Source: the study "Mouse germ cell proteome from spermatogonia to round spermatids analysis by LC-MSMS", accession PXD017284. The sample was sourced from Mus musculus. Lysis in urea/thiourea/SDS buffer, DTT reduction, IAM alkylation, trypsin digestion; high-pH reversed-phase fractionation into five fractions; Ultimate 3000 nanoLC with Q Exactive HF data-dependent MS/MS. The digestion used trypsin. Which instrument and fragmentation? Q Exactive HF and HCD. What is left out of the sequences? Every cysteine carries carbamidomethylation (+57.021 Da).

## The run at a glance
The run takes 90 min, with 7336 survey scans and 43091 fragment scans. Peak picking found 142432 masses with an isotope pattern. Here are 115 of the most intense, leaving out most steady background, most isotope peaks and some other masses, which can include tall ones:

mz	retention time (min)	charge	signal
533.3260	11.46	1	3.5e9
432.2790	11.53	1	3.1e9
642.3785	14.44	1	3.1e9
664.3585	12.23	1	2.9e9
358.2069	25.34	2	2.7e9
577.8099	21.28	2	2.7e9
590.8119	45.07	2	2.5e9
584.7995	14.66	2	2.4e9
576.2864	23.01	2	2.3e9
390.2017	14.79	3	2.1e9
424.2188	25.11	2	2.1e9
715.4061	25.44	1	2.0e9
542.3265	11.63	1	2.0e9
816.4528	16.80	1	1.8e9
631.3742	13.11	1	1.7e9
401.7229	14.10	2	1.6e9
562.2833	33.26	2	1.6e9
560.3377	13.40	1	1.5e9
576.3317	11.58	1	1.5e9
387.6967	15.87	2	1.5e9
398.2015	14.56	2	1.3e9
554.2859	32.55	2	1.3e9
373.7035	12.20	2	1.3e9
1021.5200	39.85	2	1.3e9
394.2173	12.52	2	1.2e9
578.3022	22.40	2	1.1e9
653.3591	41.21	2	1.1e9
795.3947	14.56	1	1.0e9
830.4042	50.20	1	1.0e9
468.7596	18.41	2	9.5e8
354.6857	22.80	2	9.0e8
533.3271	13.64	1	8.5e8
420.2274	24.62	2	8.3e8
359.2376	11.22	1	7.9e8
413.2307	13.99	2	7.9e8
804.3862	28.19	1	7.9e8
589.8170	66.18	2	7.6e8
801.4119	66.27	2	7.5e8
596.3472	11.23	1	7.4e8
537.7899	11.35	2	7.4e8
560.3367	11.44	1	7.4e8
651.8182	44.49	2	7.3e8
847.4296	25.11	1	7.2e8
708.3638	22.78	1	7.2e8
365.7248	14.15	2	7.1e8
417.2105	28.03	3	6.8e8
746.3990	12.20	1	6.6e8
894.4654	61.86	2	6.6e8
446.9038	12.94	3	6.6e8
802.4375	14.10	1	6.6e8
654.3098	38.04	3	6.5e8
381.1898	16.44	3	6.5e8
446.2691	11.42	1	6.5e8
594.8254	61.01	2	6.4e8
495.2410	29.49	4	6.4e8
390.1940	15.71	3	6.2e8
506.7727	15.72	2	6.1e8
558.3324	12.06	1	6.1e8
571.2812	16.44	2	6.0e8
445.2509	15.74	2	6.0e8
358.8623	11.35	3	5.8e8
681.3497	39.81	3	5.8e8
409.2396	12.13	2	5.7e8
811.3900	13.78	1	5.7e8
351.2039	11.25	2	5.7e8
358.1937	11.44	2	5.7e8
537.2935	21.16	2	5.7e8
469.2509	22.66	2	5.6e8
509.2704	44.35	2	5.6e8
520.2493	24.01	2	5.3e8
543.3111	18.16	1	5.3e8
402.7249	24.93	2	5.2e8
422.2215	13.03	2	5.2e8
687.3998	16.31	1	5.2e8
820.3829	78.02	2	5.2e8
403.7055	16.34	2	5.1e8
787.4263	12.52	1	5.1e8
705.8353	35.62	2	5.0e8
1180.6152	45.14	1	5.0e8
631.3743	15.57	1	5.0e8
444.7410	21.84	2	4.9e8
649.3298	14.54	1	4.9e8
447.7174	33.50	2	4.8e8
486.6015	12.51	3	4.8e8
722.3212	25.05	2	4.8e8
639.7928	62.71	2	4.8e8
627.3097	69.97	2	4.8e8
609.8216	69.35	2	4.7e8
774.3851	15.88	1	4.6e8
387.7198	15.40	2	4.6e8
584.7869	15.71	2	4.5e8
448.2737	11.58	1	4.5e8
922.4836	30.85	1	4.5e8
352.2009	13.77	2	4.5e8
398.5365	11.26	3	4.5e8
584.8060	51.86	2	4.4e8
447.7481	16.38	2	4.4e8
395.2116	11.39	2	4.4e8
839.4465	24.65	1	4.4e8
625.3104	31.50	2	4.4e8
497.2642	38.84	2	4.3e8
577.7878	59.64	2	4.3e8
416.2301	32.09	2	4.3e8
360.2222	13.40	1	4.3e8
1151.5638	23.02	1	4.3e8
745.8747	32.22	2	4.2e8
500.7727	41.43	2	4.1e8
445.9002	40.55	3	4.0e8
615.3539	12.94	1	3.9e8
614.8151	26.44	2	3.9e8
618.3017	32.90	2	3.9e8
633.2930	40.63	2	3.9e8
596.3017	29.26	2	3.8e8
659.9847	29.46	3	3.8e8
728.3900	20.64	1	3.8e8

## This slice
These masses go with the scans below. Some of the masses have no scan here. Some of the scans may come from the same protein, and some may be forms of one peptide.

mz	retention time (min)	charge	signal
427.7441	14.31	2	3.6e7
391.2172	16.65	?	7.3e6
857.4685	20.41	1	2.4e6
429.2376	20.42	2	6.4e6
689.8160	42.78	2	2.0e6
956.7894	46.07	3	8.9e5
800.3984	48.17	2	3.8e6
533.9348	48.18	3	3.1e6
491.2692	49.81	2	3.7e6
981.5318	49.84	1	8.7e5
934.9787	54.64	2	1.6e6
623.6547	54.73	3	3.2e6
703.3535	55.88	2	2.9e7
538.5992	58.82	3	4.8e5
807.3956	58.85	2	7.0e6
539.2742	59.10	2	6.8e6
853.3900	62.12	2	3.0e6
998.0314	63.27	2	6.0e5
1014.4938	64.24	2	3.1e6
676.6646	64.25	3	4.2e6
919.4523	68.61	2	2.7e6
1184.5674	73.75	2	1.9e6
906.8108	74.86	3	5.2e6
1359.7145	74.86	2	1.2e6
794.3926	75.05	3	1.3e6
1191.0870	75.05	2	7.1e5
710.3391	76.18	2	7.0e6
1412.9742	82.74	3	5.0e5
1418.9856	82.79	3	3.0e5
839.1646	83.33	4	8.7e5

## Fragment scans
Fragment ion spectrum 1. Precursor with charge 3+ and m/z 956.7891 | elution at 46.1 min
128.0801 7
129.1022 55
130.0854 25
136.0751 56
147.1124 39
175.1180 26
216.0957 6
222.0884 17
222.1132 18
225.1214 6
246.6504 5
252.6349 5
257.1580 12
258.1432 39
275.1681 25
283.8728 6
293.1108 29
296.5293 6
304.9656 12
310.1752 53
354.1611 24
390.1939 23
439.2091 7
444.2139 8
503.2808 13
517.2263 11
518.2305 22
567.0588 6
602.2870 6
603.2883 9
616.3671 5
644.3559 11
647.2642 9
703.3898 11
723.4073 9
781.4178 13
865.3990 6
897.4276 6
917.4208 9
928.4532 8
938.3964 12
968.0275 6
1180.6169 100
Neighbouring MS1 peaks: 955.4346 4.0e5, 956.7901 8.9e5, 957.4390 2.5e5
Best candidate: KTDSLVHN[Deamidated]GNEHSDDTVSNISLIDQK as its M+1 isotope (confidence 60%); alternatively KTDSLVHNGNEHSDDTVSN[Deamidated]ISLIDQK as its M+1 isotope (confidence 15%); alternatively KTDSLVHNGN[Deamidated]EHSDDTVSNISLIDQK as its M+1 isotope (confidence 15%)
Ion assignments (first sequence): 147.1124 y1 | 275.1681 y2 | 390.1939 y3 | 503.2808 y4 | 616.3671 y5 | 703.3898 y6 | 644.3559 b6 | 781.4178 b7 | 129.1022 y1-H2O | 130.0854 y1-NH3 | 257.1580 y2-H2O | 258.1432 y2-NH3

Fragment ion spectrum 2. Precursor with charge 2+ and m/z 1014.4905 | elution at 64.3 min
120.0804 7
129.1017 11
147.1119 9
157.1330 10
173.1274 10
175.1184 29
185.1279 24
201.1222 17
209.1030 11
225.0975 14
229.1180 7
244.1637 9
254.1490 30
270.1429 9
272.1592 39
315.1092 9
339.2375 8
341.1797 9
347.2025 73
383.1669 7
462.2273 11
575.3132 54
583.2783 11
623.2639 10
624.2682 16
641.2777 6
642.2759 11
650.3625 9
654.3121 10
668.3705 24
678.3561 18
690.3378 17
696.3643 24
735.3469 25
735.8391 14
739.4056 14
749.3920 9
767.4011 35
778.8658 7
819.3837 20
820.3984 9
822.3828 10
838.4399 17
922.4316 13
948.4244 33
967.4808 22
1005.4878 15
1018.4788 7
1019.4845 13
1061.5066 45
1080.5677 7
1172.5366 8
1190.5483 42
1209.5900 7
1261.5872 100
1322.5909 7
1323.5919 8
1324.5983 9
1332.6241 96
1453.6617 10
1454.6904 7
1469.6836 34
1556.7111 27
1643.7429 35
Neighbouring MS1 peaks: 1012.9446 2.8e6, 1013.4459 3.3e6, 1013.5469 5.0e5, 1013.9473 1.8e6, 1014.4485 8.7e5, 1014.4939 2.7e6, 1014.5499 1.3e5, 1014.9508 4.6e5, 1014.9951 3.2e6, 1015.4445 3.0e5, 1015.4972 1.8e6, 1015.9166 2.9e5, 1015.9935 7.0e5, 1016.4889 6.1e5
Best candidate: LASLSSHAAELEEDLDTAR (confidence 99%)
Ion assignments: 175.1184 y1 | 347.2025 y3 | 462.2273 y4 | 575.3132 y5 | 690.3378 y6 | 819.3837 y7 | 948.4244 y8 | 1061.5066 y9 | 1190.5483 y10 | 1261.5872 y11 | 1332.6241 y12 | 1469.6836 y13 | 735.3469 y13 2+ | 1556.7111 y14 | 778.8658 y14 2+ | 1643.7429 y15 | 822.3828 y15 2+ | 922.4316 y17 2+ | 185.1279 b2 | 272.1592 b3 | 696.3643 b7 | 767.4011 b8 | 838.4399 b9 | 967.4808 b10 | 1080.5677 b11 | 1172.5366 y10-H2O | 254.1490 b3-H2O | 678.3561 b7-H2O | 749.3920 b8-H2O | 157.1330 a2 | 244.1637 a3 | 668.3705 a7 | 739.4056 a8 | 1005.4878 p-H2O 2+ | 173.1274 internal-SL-CO | 201.1222 internal-SL | 209.1030 internal-HA | 225.0975 internal-SH | 229.1180 internal-DL | 383.1669 internal-SSHA

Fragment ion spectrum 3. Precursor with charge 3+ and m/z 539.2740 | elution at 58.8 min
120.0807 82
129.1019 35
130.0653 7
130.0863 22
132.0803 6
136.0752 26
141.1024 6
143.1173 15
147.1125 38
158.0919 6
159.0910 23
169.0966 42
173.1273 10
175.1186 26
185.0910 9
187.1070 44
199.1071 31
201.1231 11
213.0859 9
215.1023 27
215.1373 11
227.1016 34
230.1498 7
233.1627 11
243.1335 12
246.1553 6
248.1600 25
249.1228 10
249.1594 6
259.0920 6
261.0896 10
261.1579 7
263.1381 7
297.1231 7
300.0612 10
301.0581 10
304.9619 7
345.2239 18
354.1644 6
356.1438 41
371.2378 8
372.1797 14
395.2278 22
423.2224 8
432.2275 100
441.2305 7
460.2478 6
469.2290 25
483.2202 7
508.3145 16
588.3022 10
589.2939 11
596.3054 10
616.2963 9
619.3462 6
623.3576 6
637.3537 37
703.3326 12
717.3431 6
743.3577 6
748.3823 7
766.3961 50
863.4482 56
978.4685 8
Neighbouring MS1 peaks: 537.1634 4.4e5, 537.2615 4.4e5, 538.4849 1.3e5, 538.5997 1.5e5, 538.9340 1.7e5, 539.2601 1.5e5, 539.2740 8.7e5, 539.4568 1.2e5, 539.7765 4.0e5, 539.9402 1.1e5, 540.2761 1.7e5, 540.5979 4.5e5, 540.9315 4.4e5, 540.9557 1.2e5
Best candidate: APEGQLPAFNEDGLR as its M+2 isotope (confidence 85%)
Ion assignments: 175.1186 y1 | 345.2239 y3 | 460.2478 y4 | 589.2939 y5 | 703.3326 y6 | 169.0966 b2 | 483.2202 b5 | 596.3054 b6 | 158.0919 y1-NH3 | 141.1024 a2 | 120.0807 imm(F)

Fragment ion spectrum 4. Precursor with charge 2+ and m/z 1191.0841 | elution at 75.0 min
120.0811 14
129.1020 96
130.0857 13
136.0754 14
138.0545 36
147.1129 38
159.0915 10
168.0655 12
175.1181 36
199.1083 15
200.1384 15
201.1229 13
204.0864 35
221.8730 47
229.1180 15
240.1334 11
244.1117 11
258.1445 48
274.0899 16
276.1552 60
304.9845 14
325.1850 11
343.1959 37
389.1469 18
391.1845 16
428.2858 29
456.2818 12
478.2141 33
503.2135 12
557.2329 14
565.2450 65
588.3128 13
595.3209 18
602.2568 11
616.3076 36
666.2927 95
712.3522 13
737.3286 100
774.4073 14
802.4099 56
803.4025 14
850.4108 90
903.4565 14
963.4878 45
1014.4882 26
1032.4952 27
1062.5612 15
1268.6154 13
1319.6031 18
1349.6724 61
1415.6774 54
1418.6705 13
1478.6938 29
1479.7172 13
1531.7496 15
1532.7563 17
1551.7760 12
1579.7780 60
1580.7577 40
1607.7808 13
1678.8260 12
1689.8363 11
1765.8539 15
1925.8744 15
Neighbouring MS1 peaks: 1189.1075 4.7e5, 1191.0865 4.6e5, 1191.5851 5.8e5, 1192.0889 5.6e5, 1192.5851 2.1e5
Best candidate: KVDLCSVTEGTEVILATSSDEK (confidence 99%)
Ion assignments: 147.1129 y1 | 276.1552 y2 | 391.1845 y3 | 478.2141 y4 | 565.2450 y5 | 666.2927 y6 | 737.3286 y7 | 850.4108 y8 | 963.4878 y9 | 1062.5612 y10 | 1349.6724 y13 | 1478.6938 y14 | 1579.7780 y15 | 1678.8260 y16 | 1765.8539 y17 | 1925.8744 y18 | 343.1959 b3 | 456.2818 b4 | 616.3076 b5 | 802.4099 b7 | 903.4565 b8 | 1032.4952 b9 | 1319.6031 b12 | 1418.6705 b13 | 1531.7496 b14 | 129.1020 y1-H2O | 130.0857 y1-NH3 | 258.1445 y2-H2O | 325.1850 b3-H2O | 1014.4882 b9-H2O | 428.2858 a4 | 588.3128 a5 | 201.1229 internal-VT | 229.1180 internal-DL | 389.1469 internal-DLC | 1532.7563 b14 iso1

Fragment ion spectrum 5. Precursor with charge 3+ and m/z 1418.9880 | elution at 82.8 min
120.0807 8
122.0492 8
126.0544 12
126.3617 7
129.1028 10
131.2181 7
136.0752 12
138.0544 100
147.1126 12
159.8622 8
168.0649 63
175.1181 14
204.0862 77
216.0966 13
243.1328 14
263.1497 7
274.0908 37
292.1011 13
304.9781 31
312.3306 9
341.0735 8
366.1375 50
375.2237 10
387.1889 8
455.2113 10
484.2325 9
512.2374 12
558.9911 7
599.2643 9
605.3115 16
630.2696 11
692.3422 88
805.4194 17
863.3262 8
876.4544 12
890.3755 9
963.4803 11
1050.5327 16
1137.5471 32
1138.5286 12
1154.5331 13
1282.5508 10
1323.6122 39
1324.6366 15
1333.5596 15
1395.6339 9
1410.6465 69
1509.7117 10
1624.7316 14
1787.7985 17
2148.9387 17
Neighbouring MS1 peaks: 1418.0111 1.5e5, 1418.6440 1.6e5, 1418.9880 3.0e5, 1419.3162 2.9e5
Best candidate: NTADVEESADGM[Oxidation]ILGPEDLSYQLYDVSGESSSAISTEDLK as its M+3 isotope (confidence 85%)
Ion assignments: 147.1126 y1 | 375.2237 y3 | 605.3115 y5 | 692.3422 y6 | 805.4194 y7 | 876.4544 y8 | 963.4803 y9 | 1050.5327 y10 | 1137.5471 y11 | 1323.6122 y13 | 1410.6465 y14 | 1509.7117 y15 | 1624.7316 y16 | 1787.7985 y17 | 1395.6339 y26 2+ | 216.0966 b2 | 630.2696 b6 | 455.2113 internal-PEDL | 136.0752 imm(Y)

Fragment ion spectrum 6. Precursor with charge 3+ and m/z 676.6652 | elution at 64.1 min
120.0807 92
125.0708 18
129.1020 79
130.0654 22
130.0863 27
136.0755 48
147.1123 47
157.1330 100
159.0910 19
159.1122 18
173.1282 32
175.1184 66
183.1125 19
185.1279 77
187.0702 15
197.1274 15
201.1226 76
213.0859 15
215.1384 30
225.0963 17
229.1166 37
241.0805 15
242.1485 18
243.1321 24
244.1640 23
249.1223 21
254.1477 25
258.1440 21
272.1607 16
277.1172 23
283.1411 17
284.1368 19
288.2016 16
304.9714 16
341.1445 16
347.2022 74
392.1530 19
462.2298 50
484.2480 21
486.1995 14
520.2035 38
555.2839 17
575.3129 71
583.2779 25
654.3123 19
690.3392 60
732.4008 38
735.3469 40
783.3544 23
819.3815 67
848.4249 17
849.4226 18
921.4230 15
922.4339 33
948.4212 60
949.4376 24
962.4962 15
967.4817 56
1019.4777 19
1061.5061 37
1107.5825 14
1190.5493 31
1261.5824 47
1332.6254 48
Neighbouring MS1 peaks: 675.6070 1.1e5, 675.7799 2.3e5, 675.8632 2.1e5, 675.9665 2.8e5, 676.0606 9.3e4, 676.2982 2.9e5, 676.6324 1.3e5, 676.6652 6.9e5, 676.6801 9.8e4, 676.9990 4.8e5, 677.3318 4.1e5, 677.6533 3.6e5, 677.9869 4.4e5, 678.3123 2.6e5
The same neutral mass as scan 2, at another charge and at about the same time. Recurring here: scan 2's y7, y8, y9, y10, y11, y12, y13 2+ and y17 2+.
Best candidate: LASLSSHAAELEEDLDTAR (confidence 99%)
Ion assignments: 175.1184 y1 | 347.2022 y3 | 462.2298 y4 | 575.3129 y5 | 690.3392 y6 | 819.3815 y7 | 948.4212 y8 | 1061.5061 y9 | 1190.5493 y10 | 1261.5824 y11 | 1332.6254 y12 | 735.3469 y13 2+ | 922.4339 y17 2+ | 185.1279 b2 | 272.1607 b3 | 967.4817 b10 | 484.2480 b10 2+ | 949.4376 y18-NH3 2+ | 254.1477 b3-H2O | 157.1330 a2 | 244.1640 a3 | 173.1282 internal-SL-CO | 183.1125 internal-SL-H2O | 201.1226 internal-SL | 215.1384 internal-EL-CO | 225.0963 internal-SH | 229.1166 internal-DL | 243.1321 internal-EL

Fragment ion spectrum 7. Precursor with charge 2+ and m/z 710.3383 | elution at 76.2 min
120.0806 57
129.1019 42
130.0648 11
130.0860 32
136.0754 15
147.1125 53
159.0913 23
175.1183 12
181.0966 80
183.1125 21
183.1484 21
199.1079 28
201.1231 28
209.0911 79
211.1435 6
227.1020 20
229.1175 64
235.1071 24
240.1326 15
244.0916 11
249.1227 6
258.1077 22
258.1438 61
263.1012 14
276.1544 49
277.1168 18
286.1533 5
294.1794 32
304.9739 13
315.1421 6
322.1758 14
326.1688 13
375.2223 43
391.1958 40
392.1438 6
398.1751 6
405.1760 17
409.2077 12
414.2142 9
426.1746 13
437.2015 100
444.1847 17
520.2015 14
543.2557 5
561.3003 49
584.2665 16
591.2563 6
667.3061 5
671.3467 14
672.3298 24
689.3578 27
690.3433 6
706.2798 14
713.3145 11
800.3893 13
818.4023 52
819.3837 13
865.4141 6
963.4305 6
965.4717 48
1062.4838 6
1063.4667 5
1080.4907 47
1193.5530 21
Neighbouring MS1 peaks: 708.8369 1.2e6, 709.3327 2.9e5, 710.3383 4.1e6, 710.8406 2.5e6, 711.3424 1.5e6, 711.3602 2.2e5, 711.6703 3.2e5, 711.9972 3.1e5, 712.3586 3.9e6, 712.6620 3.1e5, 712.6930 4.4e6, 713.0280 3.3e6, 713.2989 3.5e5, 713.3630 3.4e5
Best candidate: EPLDFEQWVEK (confidence 99%)
Ion assignments: 147.1125 y1 | 276.1544 y2 | 375.2223 y3 | 561.3003 y4 | 689.3578 y5 | 818.4023 y6 | 965.4717 y7 | 1080.4907 y8 | 227.1020 b2 | 129.1019 y1-H2O | 130.0860 y1-NH3 | 258.1438 y2-H2O | 671.3467 y5-H2O | 672.3298 y5-NH3 | 800.3893 y6-H2O | 1062.4838 y8-H2O | 1063.4667 y8-NH3 | 209.0911 b2-H2O | 322.1758 b3-H2O | 437.2015 b4-H2O | 584.2665 b5-H2O | 713.3145 b6-H2O | 199.1079 a2 | 183.1484 internal-PL-CO | 201.1231 internal-LD-CO | 211.1435 internal-PL | 229.1175 internal-LD | 235.1071 internal-DF-CO | 249.1227 internal-FE-CO | 258.1077 internal-EQ | 263.1012 internal-DF | 277.1168 internal-FE | 286.1533 internal-WV | 315.1421 internal-QW | 326.1688 internal-PLD | 392.1438 internal-DFE | 405.1760 internal-FEQ | 414.2142 internal-QWV | 426.1746 internal-EQW-H2O | 444.1847 internal-EQW | 520.2015 internal-DFEQ | 543.2557 internal-EQWV | 591.2563 internal-FEQW | 120.0806 imm(F) | 159.0913 imm(W)

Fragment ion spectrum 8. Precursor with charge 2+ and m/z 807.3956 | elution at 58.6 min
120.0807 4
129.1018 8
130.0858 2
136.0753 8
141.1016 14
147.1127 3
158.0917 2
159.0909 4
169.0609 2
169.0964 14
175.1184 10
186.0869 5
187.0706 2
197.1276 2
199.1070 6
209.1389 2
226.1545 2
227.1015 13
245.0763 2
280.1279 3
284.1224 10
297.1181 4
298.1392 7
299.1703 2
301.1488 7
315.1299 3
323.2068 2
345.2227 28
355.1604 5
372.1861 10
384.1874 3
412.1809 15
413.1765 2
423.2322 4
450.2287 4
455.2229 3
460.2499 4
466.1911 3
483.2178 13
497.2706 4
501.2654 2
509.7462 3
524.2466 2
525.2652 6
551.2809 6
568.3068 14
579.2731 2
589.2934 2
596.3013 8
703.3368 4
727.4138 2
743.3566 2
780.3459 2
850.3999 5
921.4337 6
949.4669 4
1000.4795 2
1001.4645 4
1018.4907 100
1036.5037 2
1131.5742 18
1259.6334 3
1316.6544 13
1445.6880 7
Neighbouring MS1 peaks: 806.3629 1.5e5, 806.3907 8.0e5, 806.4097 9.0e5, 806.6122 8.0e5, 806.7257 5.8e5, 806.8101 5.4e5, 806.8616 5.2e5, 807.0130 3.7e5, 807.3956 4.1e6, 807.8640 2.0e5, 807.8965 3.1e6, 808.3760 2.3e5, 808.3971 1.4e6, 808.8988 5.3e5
Best candidate: APEGQLPAFNEDGLR (confidence 99%)
Ion assignments: 175.1184 y1 | 345.2227 y3 | 460.2499 y4 | 589.2934 y5 | 703.3368 y6 | 850.3999 y7 | 921.4337 y8 | 1018.4907 y9 | 509.7462 y9 2+ | 1131.5742 y10 | 1259.6334 y11 | 1316.6544 y12 | 1445.6880 y13 | 169.0964 b2 | 298.1392 b3 | 355.1604 b4 | 483.2178 b5 | 596.3013 b6 | 158.0917 y1-NH3 | 1000.4795 y9-H2O | 1001.4645 y9-NH3 | 280.1279 b3-H2O | 466.1911 b5-NH3 | 579.2731 b6-NH3 | 141.1016 a2 | 455.2229 a5 | 568.3068 a6 | 169.0609 internal-EG-H2O | 186.0869 internal-GQ | 187.0706 internal-EG | 199.1070 internal-PE-CO | 227.1015 internal-PE | 245.0763 internal-ED | 284.1224 internal-PEG | 297.1181 internal-EGQ-H2O | 299.1703 internal-GQL | 315.1299 internal-EGQ | 412.1809 internal-PEGQ | 525.2652 internal-PEGQL | 120.0807 imm(F)

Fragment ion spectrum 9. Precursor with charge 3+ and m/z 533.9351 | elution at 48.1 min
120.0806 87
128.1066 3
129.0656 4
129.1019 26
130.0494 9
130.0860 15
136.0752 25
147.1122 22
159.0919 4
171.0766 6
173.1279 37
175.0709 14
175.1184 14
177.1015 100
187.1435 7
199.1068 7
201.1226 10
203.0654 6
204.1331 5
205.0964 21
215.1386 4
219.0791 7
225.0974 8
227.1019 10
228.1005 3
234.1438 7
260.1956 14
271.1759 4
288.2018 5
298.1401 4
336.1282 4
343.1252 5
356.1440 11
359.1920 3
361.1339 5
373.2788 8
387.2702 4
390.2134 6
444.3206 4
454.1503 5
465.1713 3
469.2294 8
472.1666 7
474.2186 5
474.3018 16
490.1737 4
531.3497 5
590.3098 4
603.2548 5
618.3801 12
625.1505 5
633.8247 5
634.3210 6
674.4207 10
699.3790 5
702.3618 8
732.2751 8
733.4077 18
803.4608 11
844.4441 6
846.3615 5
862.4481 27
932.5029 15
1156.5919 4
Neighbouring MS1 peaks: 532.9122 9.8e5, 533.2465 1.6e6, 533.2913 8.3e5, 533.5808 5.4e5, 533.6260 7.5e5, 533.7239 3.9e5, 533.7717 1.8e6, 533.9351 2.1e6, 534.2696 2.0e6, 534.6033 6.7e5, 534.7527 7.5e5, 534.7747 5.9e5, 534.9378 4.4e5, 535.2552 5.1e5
Best candidate: DSIQSHEESLSVLR (confidence 99%)
Ion assignments: 175.1184 y1 | 288.2018 y2 | 387.2702 y3 | 474.3018 y4 | 674.4207 y6 | 803.4608 y7 | 932.5029 y8 | 1156.5919 y10 | 203.0654 b2 | 271.1759 y2-NH3 | 633.8247 y11-H2O 2+ | 634.3210 y11-NH3 2+ | 298.1401 b3-H2O | 175.0709 a2
Probably mixed in: GFEDSSALLK (2+), giving 147.1122 y1 | 205.0964 b2 | 260.1956 y2 | 373.2788 y3 | 531.3497 y5 | 618.3801 y6 | 733.4077 y7 | 862.4481 y8

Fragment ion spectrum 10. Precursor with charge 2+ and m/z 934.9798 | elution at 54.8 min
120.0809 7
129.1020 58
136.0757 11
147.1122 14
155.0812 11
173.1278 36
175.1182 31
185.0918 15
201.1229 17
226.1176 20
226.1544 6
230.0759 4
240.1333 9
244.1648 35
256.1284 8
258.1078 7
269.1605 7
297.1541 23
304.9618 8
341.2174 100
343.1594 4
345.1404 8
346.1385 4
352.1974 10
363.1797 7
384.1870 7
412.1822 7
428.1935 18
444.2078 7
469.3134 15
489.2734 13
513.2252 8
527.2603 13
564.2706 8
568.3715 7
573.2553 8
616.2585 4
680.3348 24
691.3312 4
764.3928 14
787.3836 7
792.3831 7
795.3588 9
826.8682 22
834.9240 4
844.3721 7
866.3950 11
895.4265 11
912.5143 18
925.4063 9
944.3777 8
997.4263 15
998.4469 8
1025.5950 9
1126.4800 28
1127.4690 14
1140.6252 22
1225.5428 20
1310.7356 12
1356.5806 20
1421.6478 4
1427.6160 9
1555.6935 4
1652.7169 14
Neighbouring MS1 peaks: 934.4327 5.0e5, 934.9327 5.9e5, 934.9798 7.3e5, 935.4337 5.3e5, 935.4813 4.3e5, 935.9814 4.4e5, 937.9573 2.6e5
Best candidate: SLGGDEGLDITQDVKPPK (confidence 99%)
Ion assignments: 147.1122 y1 | 244.1648 y2 | 341.2174 y3 | 469.3134 y4 | 912.5143 y8 | 1025.5950 y9 | 1140.6252 y10 | 1310.7356 y12 | 834.9240 y16 2+ | 201.1229 b2 | 616.2585 b7 | 844.3721 b9 | 129.1020 y1-H2O | 226.1544 y2-H2O | 240.1333 b3-H2O | 297.1541 b4-H2O | 412.1822 b5-H2O | 173.1278 a2 | 230.0759 internal-GGD | 343.1594 internal-QDV | 345.1404 internal-TQD | 444.2078 internal-TQDV
Probably mixed in: SKPGAAMVEMADGYAVDR (2+), giving 175.1182 y1 | 680.3348 y6 | 795.3588 y7 | 866.3950 y8 | 1126.4800 y10 | 1225.5428 y11 | 1356.5806 y12 | 1555.6935 y15

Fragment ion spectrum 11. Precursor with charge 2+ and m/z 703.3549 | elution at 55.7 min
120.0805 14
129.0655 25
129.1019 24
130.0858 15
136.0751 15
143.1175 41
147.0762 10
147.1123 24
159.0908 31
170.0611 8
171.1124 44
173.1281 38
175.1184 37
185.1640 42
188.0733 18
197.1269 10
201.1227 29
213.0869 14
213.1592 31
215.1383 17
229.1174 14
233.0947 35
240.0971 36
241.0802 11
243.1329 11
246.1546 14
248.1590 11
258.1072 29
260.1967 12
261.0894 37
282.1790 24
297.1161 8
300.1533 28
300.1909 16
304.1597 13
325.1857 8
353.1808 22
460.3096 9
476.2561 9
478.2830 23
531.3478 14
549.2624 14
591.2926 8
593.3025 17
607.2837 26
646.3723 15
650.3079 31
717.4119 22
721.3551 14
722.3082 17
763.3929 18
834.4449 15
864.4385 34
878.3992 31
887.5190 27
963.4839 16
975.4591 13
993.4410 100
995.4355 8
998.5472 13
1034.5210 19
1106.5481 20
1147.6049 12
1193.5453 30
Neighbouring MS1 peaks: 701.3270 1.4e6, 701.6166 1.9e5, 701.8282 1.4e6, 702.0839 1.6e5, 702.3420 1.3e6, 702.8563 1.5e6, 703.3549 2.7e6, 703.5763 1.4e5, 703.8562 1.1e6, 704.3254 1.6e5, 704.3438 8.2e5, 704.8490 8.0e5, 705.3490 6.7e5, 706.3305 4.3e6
Best candidate: GLEIETLTASSER (confidence 90%)
Ion assignments: 175.1184 y1 | 304.1597 y2 | 549.2624 y5 | 650.3079 y6 | 763.3929 y7 | 864.4385 y8 | 171.1124 b2 | 300.1533 b3 | 975.4591 y9-H2O | 143.1175 a2
Probably mixed in: MEEQGLADASLLK (2+), giving 147.1123 y1 | 260.1967 y2 | 261.0894 b2 | 460.3096 y4 | 531.3478 y5 | 646.3723 y6 | 717.4119 y7 | 887.5190 y9

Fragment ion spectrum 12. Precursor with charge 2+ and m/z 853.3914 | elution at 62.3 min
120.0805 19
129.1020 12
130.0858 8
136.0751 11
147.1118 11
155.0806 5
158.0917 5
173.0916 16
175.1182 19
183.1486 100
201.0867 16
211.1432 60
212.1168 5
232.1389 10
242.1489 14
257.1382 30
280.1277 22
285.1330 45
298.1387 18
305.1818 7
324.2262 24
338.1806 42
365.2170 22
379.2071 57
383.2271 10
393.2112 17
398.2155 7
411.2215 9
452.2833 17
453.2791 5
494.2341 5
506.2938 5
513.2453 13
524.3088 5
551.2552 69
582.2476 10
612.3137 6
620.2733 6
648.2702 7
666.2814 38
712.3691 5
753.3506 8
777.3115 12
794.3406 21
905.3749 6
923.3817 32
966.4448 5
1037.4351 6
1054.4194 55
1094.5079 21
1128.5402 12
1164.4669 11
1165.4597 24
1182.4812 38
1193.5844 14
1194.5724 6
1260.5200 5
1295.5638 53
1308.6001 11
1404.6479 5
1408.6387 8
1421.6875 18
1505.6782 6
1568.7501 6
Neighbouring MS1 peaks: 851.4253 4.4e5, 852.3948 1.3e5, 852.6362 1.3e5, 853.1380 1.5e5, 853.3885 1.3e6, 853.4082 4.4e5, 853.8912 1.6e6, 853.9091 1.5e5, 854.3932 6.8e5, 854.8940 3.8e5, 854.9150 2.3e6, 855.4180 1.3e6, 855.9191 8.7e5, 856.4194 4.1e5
Best candidate: EAPILQMEQN[Deamidated]GDFGR (confidence 99%)
Ion assignments: 175.1182 y1 | 232.1389 y2 | 379.2071 y3 | 494.2341 y4 | 551.2552 y5 | 666.2814 y6 | 794.3406 y7 | 923.3817 y8 | 1054.4194 y9 | 1182.4812 y10 | 1295.5638 y11 | 1408.6387 y12 | 753.3506 y13 2+ | 201.0867 b2 | 298.1387 b3 | 411.2215 b4 | 524.3088 b5 | 158.0917 y1-NH3 | 648.2702 y6-H2O | 777.3115 y7-NH3 | 905.3749 y8-H2O | 1164.4669 y10-H2O | 1165.4597 y10-NH3 | 280.1277 b3-H2O | 393.2112 b4-H2O | 506.2938 b5-H2O | 173.0916 a2 | 383.2271 a4 | 183.1486 internal-PI-CO | 211.1432 internal-PI | 242.1489 internal-LQ | 324.2262 internal-PIL | 452.2833 internal-PILQ | 712.3691 internal-PILQME | 120.0805 imm(F)

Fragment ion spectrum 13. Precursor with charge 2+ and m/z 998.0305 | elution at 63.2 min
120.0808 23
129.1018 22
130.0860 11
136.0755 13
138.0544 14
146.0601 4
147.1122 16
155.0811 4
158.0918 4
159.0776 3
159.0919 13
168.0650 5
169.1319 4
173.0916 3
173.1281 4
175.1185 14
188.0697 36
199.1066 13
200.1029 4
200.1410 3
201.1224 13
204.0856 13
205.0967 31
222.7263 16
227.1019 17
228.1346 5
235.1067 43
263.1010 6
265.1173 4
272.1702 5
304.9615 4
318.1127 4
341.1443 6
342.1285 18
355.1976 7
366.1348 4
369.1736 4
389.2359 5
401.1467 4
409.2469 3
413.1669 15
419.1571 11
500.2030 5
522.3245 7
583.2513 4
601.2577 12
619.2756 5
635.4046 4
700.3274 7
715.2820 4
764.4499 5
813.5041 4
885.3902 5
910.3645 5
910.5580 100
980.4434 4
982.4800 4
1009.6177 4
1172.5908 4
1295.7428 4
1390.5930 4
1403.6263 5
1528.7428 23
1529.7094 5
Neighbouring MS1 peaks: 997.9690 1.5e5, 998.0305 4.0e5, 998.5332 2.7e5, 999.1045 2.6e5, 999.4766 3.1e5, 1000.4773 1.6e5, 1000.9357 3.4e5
Best candidate: VTPEDASSQAVPPTLLIEK (confidence 90%)
Ion assignments: 147.1122 y1 | 389.2359 y3 | 813.5041 y7 | 910.5580 y8 | 1009.6177 y9 | 1295.7428 y12 | 201.1224 b2 | 129.1018 y1-H2O | 130.0860 y1-NH3 | 173.1281 a2 | 342.1285 internal-PED | 413.1669 internal-PEDA | 522.3245 internal-PPTLL

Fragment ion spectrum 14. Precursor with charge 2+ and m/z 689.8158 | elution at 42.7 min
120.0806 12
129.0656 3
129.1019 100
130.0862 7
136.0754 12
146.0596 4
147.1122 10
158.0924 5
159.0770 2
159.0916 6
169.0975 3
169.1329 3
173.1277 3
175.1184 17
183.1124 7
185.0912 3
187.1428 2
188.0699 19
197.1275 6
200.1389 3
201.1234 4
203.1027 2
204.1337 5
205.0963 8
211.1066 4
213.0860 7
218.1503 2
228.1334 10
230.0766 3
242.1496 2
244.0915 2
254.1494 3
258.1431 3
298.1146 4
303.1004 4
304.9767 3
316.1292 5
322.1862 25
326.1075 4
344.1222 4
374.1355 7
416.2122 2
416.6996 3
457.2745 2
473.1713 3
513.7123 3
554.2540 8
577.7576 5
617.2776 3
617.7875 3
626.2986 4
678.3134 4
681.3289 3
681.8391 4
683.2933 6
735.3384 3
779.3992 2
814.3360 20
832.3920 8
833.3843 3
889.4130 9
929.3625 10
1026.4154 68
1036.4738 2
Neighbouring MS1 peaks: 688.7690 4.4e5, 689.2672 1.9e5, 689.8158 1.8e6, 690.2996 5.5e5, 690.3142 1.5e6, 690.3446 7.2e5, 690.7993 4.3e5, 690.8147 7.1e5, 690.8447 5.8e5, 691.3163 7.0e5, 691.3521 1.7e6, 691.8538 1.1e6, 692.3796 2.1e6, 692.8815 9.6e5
Best candidate: [Gln->pyro-Glu]-QIKPDMESYER (confidence 99%)
Ion assignments: 175.1184 y1 | 554.2540 y4 | 683.2933 y5 | 814.3360 y6 | 929.3625 y7 | 1026.4154 y8 | 513.7123 y8 2+ | 577.7576 y9 2+ | 158.0924 y1-NH3 | 197.1275 a2 | 473.1713 internal-PDME | 136.0754 imm(Y)

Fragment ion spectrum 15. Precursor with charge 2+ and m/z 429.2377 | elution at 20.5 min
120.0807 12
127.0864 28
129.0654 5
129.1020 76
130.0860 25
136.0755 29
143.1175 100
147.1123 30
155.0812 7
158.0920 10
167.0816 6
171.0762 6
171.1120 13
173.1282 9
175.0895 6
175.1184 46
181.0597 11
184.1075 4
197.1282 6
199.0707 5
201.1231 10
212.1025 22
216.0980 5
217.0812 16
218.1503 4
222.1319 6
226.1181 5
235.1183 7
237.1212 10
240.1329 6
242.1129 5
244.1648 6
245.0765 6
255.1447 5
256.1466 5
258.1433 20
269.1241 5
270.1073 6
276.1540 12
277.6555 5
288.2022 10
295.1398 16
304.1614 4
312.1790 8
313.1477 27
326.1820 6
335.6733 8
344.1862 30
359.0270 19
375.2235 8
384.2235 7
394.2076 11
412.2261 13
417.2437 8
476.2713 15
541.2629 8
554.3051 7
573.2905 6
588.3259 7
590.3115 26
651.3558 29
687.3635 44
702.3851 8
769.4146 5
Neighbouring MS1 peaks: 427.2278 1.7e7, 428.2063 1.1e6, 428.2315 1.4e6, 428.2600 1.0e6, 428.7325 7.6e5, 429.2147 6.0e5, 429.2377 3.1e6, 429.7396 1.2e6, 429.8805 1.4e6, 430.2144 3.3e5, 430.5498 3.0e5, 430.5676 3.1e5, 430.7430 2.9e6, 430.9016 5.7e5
Best candidate: GIPNTVEK (confidence 99%)
Ion assignments: 147.1123 y1 | 276.1540 y2 | 375.2235 y3 | 476.2713 y4 | 590.3115 y5 | 687.3635 y6 | 344.1862 y6 2+ | 171.1120 b2 | 129.1020 y1-H2O | 130.0860 y1-NH3 | 258.1433 y2-H2O | 573.2905 y5-NH3 | 335.6733 y6-NH3 2+ | 143.1175 a2 | 295.1398 internal-PNT-H2O | 313.1477 internal-PNT | 541.2629 internal-PNTVE

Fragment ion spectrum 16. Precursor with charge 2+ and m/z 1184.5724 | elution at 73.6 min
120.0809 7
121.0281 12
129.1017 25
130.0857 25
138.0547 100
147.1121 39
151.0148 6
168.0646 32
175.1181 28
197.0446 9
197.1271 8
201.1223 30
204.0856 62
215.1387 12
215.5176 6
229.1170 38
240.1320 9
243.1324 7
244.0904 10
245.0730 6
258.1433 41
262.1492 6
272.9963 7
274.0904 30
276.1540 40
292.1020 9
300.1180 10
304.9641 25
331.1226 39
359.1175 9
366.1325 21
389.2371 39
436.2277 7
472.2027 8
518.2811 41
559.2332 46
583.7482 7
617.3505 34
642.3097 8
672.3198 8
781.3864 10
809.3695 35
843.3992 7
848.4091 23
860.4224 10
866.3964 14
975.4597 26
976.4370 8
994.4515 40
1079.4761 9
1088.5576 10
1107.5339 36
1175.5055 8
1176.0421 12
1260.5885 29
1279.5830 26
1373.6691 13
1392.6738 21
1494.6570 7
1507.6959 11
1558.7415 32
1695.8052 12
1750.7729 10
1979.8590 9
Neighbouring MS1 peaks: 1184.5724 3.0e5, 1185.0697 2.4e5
Best candidate: DLSQDIHGQLGDIDQDVEIEK as its M+1 isotope (confidence 90%)
Ion assignments: 147.1121 y1 | 276.1540 y2 | 389.2371 y3 | 518.2811 y4 | 617.3505 y5 | 860.4224 y7 | 975.4597 y8 | 1260.5885 y11 | 1373.6691 y12 | 1558.7415 y14 | 1695.8052 y15 | 848.4091 y15 2+ | 229.1170 b2 | 559.2332 b5 | 672.3198 b6 | 809.3695 b7 | 866.3964 b8 | 994.4515 b9 | 1107.5339 b10 | 1279.5830 b12 | 1392.6738 b13 | 1507.6959 b14 | 1750.7729 b16 | 129.1017 y1-H2O | 130.0857 y1-NH3 | 258.1433 y2-H2O | 843.3992 y7-NH3 | 976.4370 b9-H2O | 201.1223 a2 | 215.1387 internal-EI-CO | 243.1324 internal-EI | 244.0904 internal-QD | 331.1226 internal-SQD | 359.1175 internal-DQD | 436.2277 internal-IHGQ | 472.2027 internal-DIDQ

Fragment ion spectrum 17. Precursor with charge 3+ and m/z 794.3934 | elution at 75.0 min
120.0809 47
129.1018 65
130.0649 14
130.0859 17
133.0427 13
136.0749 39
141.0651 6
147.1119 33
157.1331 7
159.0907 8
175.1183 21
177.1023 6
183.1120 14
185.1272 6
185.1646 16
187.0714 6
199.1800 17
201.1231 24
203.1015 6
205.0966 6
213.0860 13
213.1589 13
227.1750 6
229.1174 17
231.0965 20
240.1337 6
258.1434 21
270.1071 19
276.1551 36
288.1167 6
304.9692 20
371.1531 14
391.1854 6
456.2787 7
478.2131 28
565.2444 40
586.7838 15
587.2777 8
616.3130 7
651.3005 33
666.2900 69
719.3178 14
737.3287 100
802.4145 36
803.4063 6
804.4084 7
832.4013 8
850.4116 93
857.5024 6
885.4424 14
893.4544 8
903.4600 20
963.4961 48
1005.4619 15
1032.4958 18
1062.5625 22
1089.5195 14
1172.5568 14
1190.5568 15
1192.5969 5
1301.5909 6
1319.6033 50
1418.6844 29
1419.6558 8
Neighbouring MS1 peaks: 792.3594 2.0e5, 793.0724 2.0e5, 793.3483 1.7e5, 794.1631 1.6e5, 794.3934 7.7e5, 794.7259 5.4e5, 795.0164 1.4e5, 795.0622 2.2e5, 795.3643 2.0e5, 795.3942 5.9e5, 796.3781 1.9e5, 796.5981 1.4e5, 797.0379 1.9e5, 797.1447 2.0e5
Same neutral mass as scan 4, in a different charge state and at about the same time. Shared peaks include that scan's y3, y4, y5, y6, y7, y8, y9 and y10.
Best candidate: KVDLCSVTEGTEVILATSSDEK (confidence 99%)
Ion assignments: 147.1119 y1 | 276.1551 y2 | 391.1854 y3 | 478.2131 y4 | 565.2444 y5 | 666.2900 y6 | 737.3287 y7 | 850.4116 y8 | 963.4961 y9 | 1062.5625 y10 | 456.2787 b4 | 616.3130 b5 | 802.4145 b7 | 903.4600 b8 | 1032.4958 b9 | 1089.5195 b10 | 1190.5568 b11 | 1319.6033 b12 | 1418.6844 b13 | 129.1018 y1-H2O | 130.0859 y1-NH3 | 258.1434 y2-H2O | 231.0965 y4-NH3 2+ | 719.3178 y7-H2O | 832.4013 y8-H2O | 885.4424 b8-H2O | 1172.5568 b11-H2O | 586.7838 b11-H2O 2+ | 587.2777 b11-NH3 2+ | 1301.5909 b12-H2O | 651.3005 b12-H2O 2+ | 157.1331 internal-LA-CO | 183.1120 internal-VT-H2O | 185.1272 internal-LA | 185.1646 internal-VI-CO | 187.0714 internal-EG | 199.1800 internal-IL-CO | 201.1231 internal-VT | 213.1589 internal-VI | 227.1750 internal-IL | 229.1174 internal-DL | 270.1071 internal-TEG-H2O | 288.1167 internal-TEG | 133.0427 imm(C(cam))

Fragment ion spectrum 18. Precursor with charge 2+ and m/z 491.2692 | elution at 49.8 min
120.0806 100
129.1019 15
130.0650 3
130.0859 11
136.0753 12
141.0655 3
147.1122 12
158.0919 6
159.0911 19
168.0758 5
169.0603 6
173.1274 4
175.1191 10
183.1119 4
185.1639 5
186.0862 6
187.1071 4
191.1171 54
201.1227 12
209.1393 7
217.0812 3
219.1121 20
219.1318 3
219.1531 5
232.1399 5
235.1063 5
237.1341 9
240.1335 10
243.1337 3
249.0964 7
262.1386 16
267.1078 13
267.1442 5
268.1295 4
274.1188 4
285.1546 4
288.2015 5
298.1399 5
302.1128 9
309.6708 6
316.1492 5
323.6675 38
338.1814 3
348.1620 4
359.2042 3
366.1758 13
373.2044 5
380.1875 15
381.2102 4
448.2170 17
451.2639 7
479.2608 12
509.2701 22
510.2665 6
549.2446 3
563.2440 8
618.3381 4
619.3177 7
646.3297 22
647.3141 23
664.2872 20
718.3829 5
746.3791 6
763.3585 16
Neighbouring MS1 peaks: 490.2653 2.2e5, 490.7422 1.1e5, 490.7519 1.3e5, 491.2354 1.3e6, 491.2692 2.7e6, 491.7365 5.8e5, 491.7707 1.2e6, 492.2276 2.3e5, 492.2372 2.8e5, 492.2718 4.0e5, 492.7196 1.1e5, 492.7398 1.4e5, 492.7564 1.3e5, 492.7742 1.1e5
Best candidate: QGVLEHVLS (confidence 90%)
Ion assignments: 219.1318 y2 | 186.0862 b2 | 285.1546 b3 | 201.1227 y2-H2O | 168.0758 b2-H2O | 169.0603 b2-NH3 | 267.1442 b3-H2O | 268.1295 b3-NH3 | 381.2102 b4-NH3 | 509.2701 b5-H2O | 646.3297 b6-H2O | 647.3141 b6-NH3 | 323.6675 b6-H2O 2+ | 746.3791 b7-NH3 | 373.2044 b7-H2O 2+ | 158.0919 a2 | 366.1758 internal-EHV | 479.2608 internal-VLEH

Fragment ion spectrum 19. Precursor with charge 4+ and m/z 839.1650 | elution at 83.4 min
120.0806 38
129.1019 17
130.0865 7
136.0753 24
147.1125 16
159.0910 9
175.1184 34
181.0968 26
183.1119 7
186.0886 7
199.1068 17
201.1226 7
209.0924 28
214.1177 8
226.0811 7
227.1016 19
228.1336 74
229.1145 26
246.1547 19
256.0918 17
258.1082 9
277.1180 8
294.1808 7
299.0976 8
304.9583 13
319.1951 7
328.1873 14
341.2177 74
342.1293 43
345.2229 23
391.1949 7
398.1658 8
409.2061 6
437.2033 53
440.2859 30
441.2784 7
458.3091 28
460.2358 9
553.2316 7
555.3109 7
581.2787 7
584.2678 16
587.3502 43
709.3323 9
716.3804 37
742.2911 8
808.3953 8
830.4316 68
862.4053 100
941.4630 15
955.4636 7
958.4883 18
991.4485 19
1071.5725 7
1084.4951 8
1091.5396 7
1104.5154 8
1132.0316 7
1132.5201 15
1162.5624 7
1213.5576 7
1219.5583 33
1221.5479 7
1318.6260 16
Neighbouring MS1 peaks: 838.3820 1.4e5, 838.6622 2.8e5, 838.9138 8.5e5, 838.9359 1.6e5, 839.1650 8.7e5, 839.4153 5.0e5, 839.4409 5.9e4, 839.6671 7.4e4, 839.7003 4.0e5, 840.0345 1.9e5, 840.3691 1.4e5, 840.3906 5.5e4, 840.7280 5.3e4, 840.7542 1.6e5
Best candidate: EPLDFEQWVEKDLVHTEGQLQNEEIVAR as its M+2 isotope (confidence 90%)
Ion assignments: 175.1184 y1 | 246.1547 y2 | 345.2229 y3 | 458.3091 y4 | 587.3502 y5 | 294.1808 y5 2+ | 830.4316 y7 | 958.4883 y8 | 1071.5725 y9 | 227.1016 b2 | 1318.6260 b22 2+ | 441.2784 y4-NH3 | 941.4630 y8-NH3 | 209.0924 b2-H2O | 437.2033 b4-H2O | 584.2678 b5-H2O | 1132.0316 b19-H2O 2+ | 1132.5201 b19-NH3 2+ | 199.1068 a2 | 258.1082 internal-EQ | 277.1180 internal-FE | 328.1873 internal-DLV | 120.0806 imm(F) | 159.0910 imm(W)

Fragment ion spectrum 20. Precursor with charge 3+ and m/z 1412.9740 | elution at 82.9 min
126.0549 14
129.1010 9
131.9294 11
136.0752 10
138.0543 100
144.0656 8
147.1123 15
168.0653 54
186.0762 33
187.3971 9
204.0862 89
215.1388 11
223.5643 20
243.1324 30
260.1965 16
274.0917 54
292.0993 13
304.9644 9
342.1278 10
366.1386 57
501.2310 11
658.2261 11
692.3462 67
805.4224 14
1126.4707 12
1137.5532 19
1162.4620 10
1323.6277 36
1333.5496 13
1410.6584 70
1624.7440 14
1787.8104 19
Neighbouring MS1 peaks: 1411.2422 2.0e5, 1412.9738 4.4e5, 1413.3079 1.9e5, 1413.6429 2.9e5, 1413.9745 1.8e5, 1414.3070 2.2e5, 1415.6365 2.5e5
Best candidate: NTADVEESADGMILGPEDLSYQLYDVSGESSSAISTEDLK as its M+1 isotope (confidence 90%)
Ion assignments: 147.1123 y1 | 260.1965 y2 | 692.3462 y6 | 805.4224 y7 | 1137.5532 y11 | 1323.6277 y13 | 1410.6584 y14 | 1624.7440 y16 | 1787.8104 y17 | 501.2310 b5 | 1333.5496 b13 | 129.1010 y1-H2O | 342.1278 internal-PED | 136.0752 imm(Y)

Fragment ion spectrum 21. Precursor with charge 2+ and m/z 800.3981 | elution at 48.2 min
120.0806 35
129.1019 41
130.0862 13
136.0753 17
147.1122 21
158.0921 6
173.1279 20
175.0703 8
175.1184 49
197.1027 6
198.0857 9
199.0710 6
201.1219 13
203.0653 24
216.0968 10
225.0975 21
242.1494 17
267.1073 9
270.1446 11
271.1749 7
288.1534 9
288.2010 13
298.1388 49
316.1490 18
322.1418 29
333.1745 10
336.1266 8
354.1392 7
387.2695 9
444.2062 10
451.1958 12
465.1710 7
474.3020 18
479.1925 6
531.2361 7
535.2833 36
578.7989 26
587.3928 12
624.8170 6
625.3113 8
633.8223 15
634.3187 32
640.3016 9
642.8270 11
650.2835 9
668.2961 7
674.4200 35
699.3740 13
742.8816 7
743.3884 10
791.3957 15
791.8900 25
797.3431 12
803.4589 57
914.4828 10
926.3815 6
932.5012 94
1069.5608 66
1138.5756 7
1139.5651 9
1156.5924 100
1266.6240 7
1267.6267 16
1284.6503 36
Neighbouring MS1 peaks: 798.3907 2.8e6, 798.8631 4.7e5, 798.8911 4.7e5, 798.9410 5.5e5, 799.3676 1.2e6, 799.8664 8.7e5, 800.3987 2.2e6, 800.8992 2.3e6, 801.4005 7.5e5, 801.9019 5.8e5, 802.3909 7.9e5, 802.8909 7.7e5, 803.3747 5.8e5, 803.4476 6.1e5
The same neutral mass as scan 9, at another charge and at about the same time. Recurring here: that scan's y1, y2, y3, y4, y6, y7, y8 and y10.
Best candidate: DSIQSHEESLSVLR (confidence 99%)
Ion assignments: 175.1184 y1 | 288.2010 y2 | 387.2695 y3 | 474.3020 y4 | 674.4200 y6 | 803.4589 y7 | 932.5012 y8 | 1069.5608 y9 | 535.2833 y9 2+ | 1156.5924 y10 | 578.7989 y10 2+ | 1284.6503 y11 | 642.8270 y11 2+ | 699.3740 y12 2+ | 742.8816 y13 2+ | 203.0653 b2 | 316.1490 b3 | 444.2062 b4 | 531.2361 b5 | 668.2961 b6 | 797.3431 b7 | 926.3815 b8 | 158.0921 y1-NH3 | 271.1749 y2-NH3 | 914.4828 y8-H2O | 1138.5756 y10-H2O | 1139.5651 y10-NH3 | 1267.6267 y11-NH3 | 633.8223 y11-H2O 2+ | 634.3187 y11-NH3 2+ | 298.1388 b3-H2O | 650.2835 b6-H2O | 175.0703 a2 | 288.1534 a3 | 640.3016 a6 | 791.3957 p-H2O 2+ | 791.8900 p-NH3 2+ | 173.1279 internal-SI-CO | 197.1027 internal-SH-CO | 198.0857 internal-QS-H2O | 201.1219 internal-SI | 216.0968 internal-QS | 225.0975 internal-SH | 242.1494 internal-IQ | 267.1073 internal-HE | 336.1266 internal-SHE-H2O | 354.1392 internal-SHE | 743.3884 y13 2+ iso1

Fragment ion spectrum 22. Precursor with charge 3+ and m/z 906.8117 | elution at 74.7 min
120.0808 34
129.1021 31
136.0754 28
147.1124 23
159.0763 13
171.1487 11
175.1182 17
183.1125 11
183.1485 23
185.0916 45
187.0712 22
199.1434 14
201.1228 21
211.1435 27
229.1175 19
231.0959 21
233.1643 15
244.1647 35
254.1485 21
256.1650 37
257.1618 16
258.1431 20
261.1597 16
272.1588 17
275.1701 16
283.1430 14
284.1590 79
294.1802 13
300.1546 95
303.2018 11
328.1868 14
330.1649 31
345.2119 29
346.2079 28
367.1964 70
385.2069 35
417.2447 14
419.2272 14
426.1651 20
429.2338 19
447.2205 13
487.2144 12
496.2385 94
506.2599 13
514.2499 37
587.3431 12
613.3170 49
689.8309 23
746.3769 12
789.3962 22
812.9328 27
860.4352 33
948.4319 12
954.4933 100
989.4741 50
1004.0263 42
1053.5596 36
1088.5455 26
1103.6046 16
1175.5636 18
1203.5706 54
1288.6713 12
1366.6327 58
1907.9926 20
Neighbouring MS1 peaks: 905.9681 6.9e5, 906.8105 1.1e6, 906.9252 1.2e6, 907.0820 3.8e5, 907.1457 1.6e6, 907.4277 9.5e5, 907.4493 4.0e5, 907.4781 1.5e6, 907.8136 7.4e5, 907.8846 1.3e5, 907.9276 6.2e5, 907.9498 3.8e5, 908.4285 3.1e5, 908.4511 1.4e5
Best candidate: [Acetyl]-AAVTEVVVPADGAEARPLAAEELAAQK (confidence 90%)
Ion assignments: 147.1124 y1 | 275.1701 y2 | 346.2079 y3 | 417.2447 y4 | 812.9328 y16 2+ | 1907.9926 y19 | 954.4933 y19 2+ | 1004.0263 y20 2+ | 1053.5596 y21 2+ | 185.0916 b2 | 284.1590 b3 | 385.2069 b4 | 514.2499 b5 | 613.3170 b6 | 129.1021 y1-H2O | 257.1618 y2-H2O | 258.1431 y2-NH3 | 367.1964 b4-H2O | 496.2385 b5-H2O | 256.1650 a3 | 159.0763 internal-AD-CO | 171.1487 internal-VV-CO | 183.1125 internal-VT-H2O | 183.1485 internal-PL-CO | 187.0712 internal-AD | 199.1434 internal-VV | 201.1228 internal-VT | 211.1435 internal-PL | 229.1175 internal-EV | 231.0959 internal-TE | 254.1485 internal-AVT-H2O | 272.1588 internal-AVT | 328.1868 internal-EVV | 330.1649 internal-VTE | 429.2338 internal-VTEV

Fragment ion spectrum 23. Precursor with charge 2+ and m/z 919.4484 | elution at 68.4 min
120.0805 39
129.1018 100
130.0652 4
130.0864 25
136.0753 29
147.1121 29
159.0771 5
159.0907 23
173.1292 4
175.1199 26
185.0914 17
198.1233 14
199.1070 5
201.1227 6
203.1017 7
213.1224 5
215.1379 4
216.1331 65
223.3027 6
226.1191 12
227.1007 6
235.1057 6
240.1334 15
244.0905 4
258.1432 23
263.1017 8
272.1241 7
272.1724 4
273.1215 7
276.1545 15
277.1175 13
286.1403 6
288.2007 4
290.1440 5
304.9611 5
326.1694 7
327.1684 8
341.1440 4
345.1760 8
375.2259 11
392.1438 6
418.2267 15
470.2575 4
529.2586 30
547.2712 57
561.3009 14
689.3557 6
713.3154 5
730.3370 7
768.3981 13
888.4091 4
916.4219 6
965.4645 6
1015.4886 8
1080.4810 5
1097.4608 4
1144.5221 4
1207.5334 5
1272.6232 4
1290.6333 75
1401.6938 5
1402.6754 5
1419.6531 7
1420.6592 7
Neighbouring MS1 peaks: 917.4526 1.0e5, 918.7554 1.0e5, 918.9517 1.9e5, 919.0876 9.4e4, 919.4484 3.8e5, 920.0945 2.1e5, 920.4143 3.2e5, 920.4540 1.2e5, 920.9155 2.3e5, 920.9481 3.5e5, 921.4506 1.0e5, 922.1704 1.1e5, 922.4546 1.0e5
Best candidate: TTSKEPLDFEQWVEK as its M+1 isotope (confidence 99%)
Ion assignments: 147.1121 y1 | 276.1545 y2 | 375.2259 y3 | 561.3009 y4 | 689.3557 y5 | 965.4645 y7 | 1080.4810 y8 | 1290.6333 y10 | 1419.6531 y11 | 203.1017 b2 | 418.2267 b4 | 547.2712 b5 | 129.1018 y1-H2O | 130.0864 y1-NH3 | 258.1432 y2-H2O | 1272.6232 y10-H2O | 185.0914 b2-H2O | 272.1241 b3-H2O | 529.2586 b5-H2O | 198.1233 internal-SK-H2O | 199.1070 internal-EP-CO | 216.1331 internal-SK | 227.1007 internal-EP | 235.1057 internal-DF-CO | 263.1017 internal-DF | 277.1175 internal-FE | 326.1694 internal-PLD | 345.1760 internal-SKE | 392.1438 internal-DFE | 730.3370 internal-PLDFEQ | 120.0805 imm(F) | 159.0907 imm(W) | 1420.6592 y11 iso1

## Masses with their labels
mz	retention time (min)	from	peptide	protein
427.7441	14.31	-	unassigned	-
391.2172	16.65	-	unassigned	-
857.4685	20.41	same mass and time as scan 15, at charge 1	GIPNTVEK	Fanci
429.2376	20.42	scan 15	GIPNTVEK	Fanci
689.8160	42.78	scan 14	[Gln->pyro-Glu]-QIKPDMESYER	Syf2
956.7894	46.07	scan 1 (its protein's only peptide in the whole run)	KTDSLVHN[Deamidated]GNEHSDDTVSNISLIDQK as its M+1 isotope (uncertain)	Znf654 (rests on one peptide)
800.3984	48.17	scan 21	DSIQSHEESLSVLR	Fanci
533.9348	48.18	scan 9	DSIQSHEESLSVLR	Fanci
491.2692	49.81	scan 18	QGVLEHVLS	Gins1
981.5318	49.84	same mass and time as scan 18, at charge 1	QGVLEHVLS	Gins1
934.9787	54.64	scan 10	SLGGDEGLDITQDVKPPK	Gins1
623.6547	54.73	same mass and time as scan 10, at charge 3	SLGGDEGLDITQDVKPPK	Gins1
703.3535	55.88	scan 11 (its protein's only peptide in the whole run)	GLEIETLTASSER	Znf654 (rests on one peptide)
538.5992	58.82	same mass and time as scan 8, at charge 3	APEGQLPAFNEDGLR	Gins1
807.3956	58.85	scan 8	APEGQLPAFNEDGLR	Gins1
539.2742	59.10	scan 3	APEGQLPAFNEDGLR as its M+2 isotope	Gins1
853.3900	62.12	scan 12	EAPILQMEQN[Deamidated]GDFGR	Larp4
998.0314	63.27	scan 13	VTPEDASSQAVPPTLLIEK	Fanci
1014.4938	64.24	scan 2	LASLSSHAAELEEDLDTAR	Ppfia1
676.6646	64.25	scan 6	LASLSSHAAELEEDLDTAR	Ppfia1
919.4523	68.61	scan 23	TTSKEPLDFEQWVEK as its M+1 isotope	Ift25
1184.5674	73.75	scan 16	DLSQDIHGQLGDIDQDVEIEK as its M+1 isotope	Fanci
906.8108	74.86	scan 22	[Acetyl]-AAVTEVVVPADGAEARPLAAEELAAQK	Syf2
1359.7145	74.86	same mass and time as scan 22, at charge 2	[Acetyl]-AAVTEVVVPADGAEARPLAAEELAAQK	Syf2
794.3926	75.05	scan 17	KVDLCSVTEGTEVILATSSDEK	Ift25
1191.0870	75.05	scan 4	KVDLCSVTEGTEVILATSSDEK	Ift25
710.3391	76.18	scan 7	EPLDFEQWVEK	Ift25
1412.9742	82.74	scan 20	NTADVEESADGMILGPEDLSYQLYDVSGESSSAISTEDLK as its M+1 isotope	Larp4
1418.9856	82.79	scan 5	NTADVEESADGM[Oxidation]ILGPEDLSYQLYDVSGESSSAISTEDLK as its M+3 isotope	Larp4
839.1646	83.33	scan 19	EPLDFEQWVEKDLVHTEGQLQNEEIVAR as its M+2 isotope	Ift25

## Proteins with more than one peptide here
- Scans 1 and 11: 2 peptides of Zinc finger protein 654 (Znf654, Q9DAU9). These scans cover residues 631-643 and 918-943 of its 1112 residues.
- Scans 3, 8, 10 and 18: 3 peptides of DNA replication complex GINS protein PSF1 (Gins1, Q9CZ15). These scans cover residues 16-30, 127-144 and 188-196 of its 196 residues.
- Scans 4, 7, 17, 19 and 23: 4 peptides of Intraflagellar transport protein 25 homolog (Ift25, Q9D6H2). These scans cover residues 3-24 and 77-108 of its 143 residues.
- Scans 5, 12 and 20: 2 peptides of La-related protein 4 (Larp4, Q8BWW4). These scans cover residues 77-116 and 424-438 of its 719 residues.
- Scans 9, 13, 15, 16 and 21: 4 peptides of Fanconi anemia group I protein homolog (Fanci, Q8K368). These scans cover residues 819-832, 1044-1064, 1115-1133 and 1190-1197 of its 1330 residues.
- Scans 14 and 22: 2 peptides of Pre-mRNA-splicing factor SYF2 (Syf2, Q9D198). These scans cover residues 2-28 and 140-150 of its 242 residues.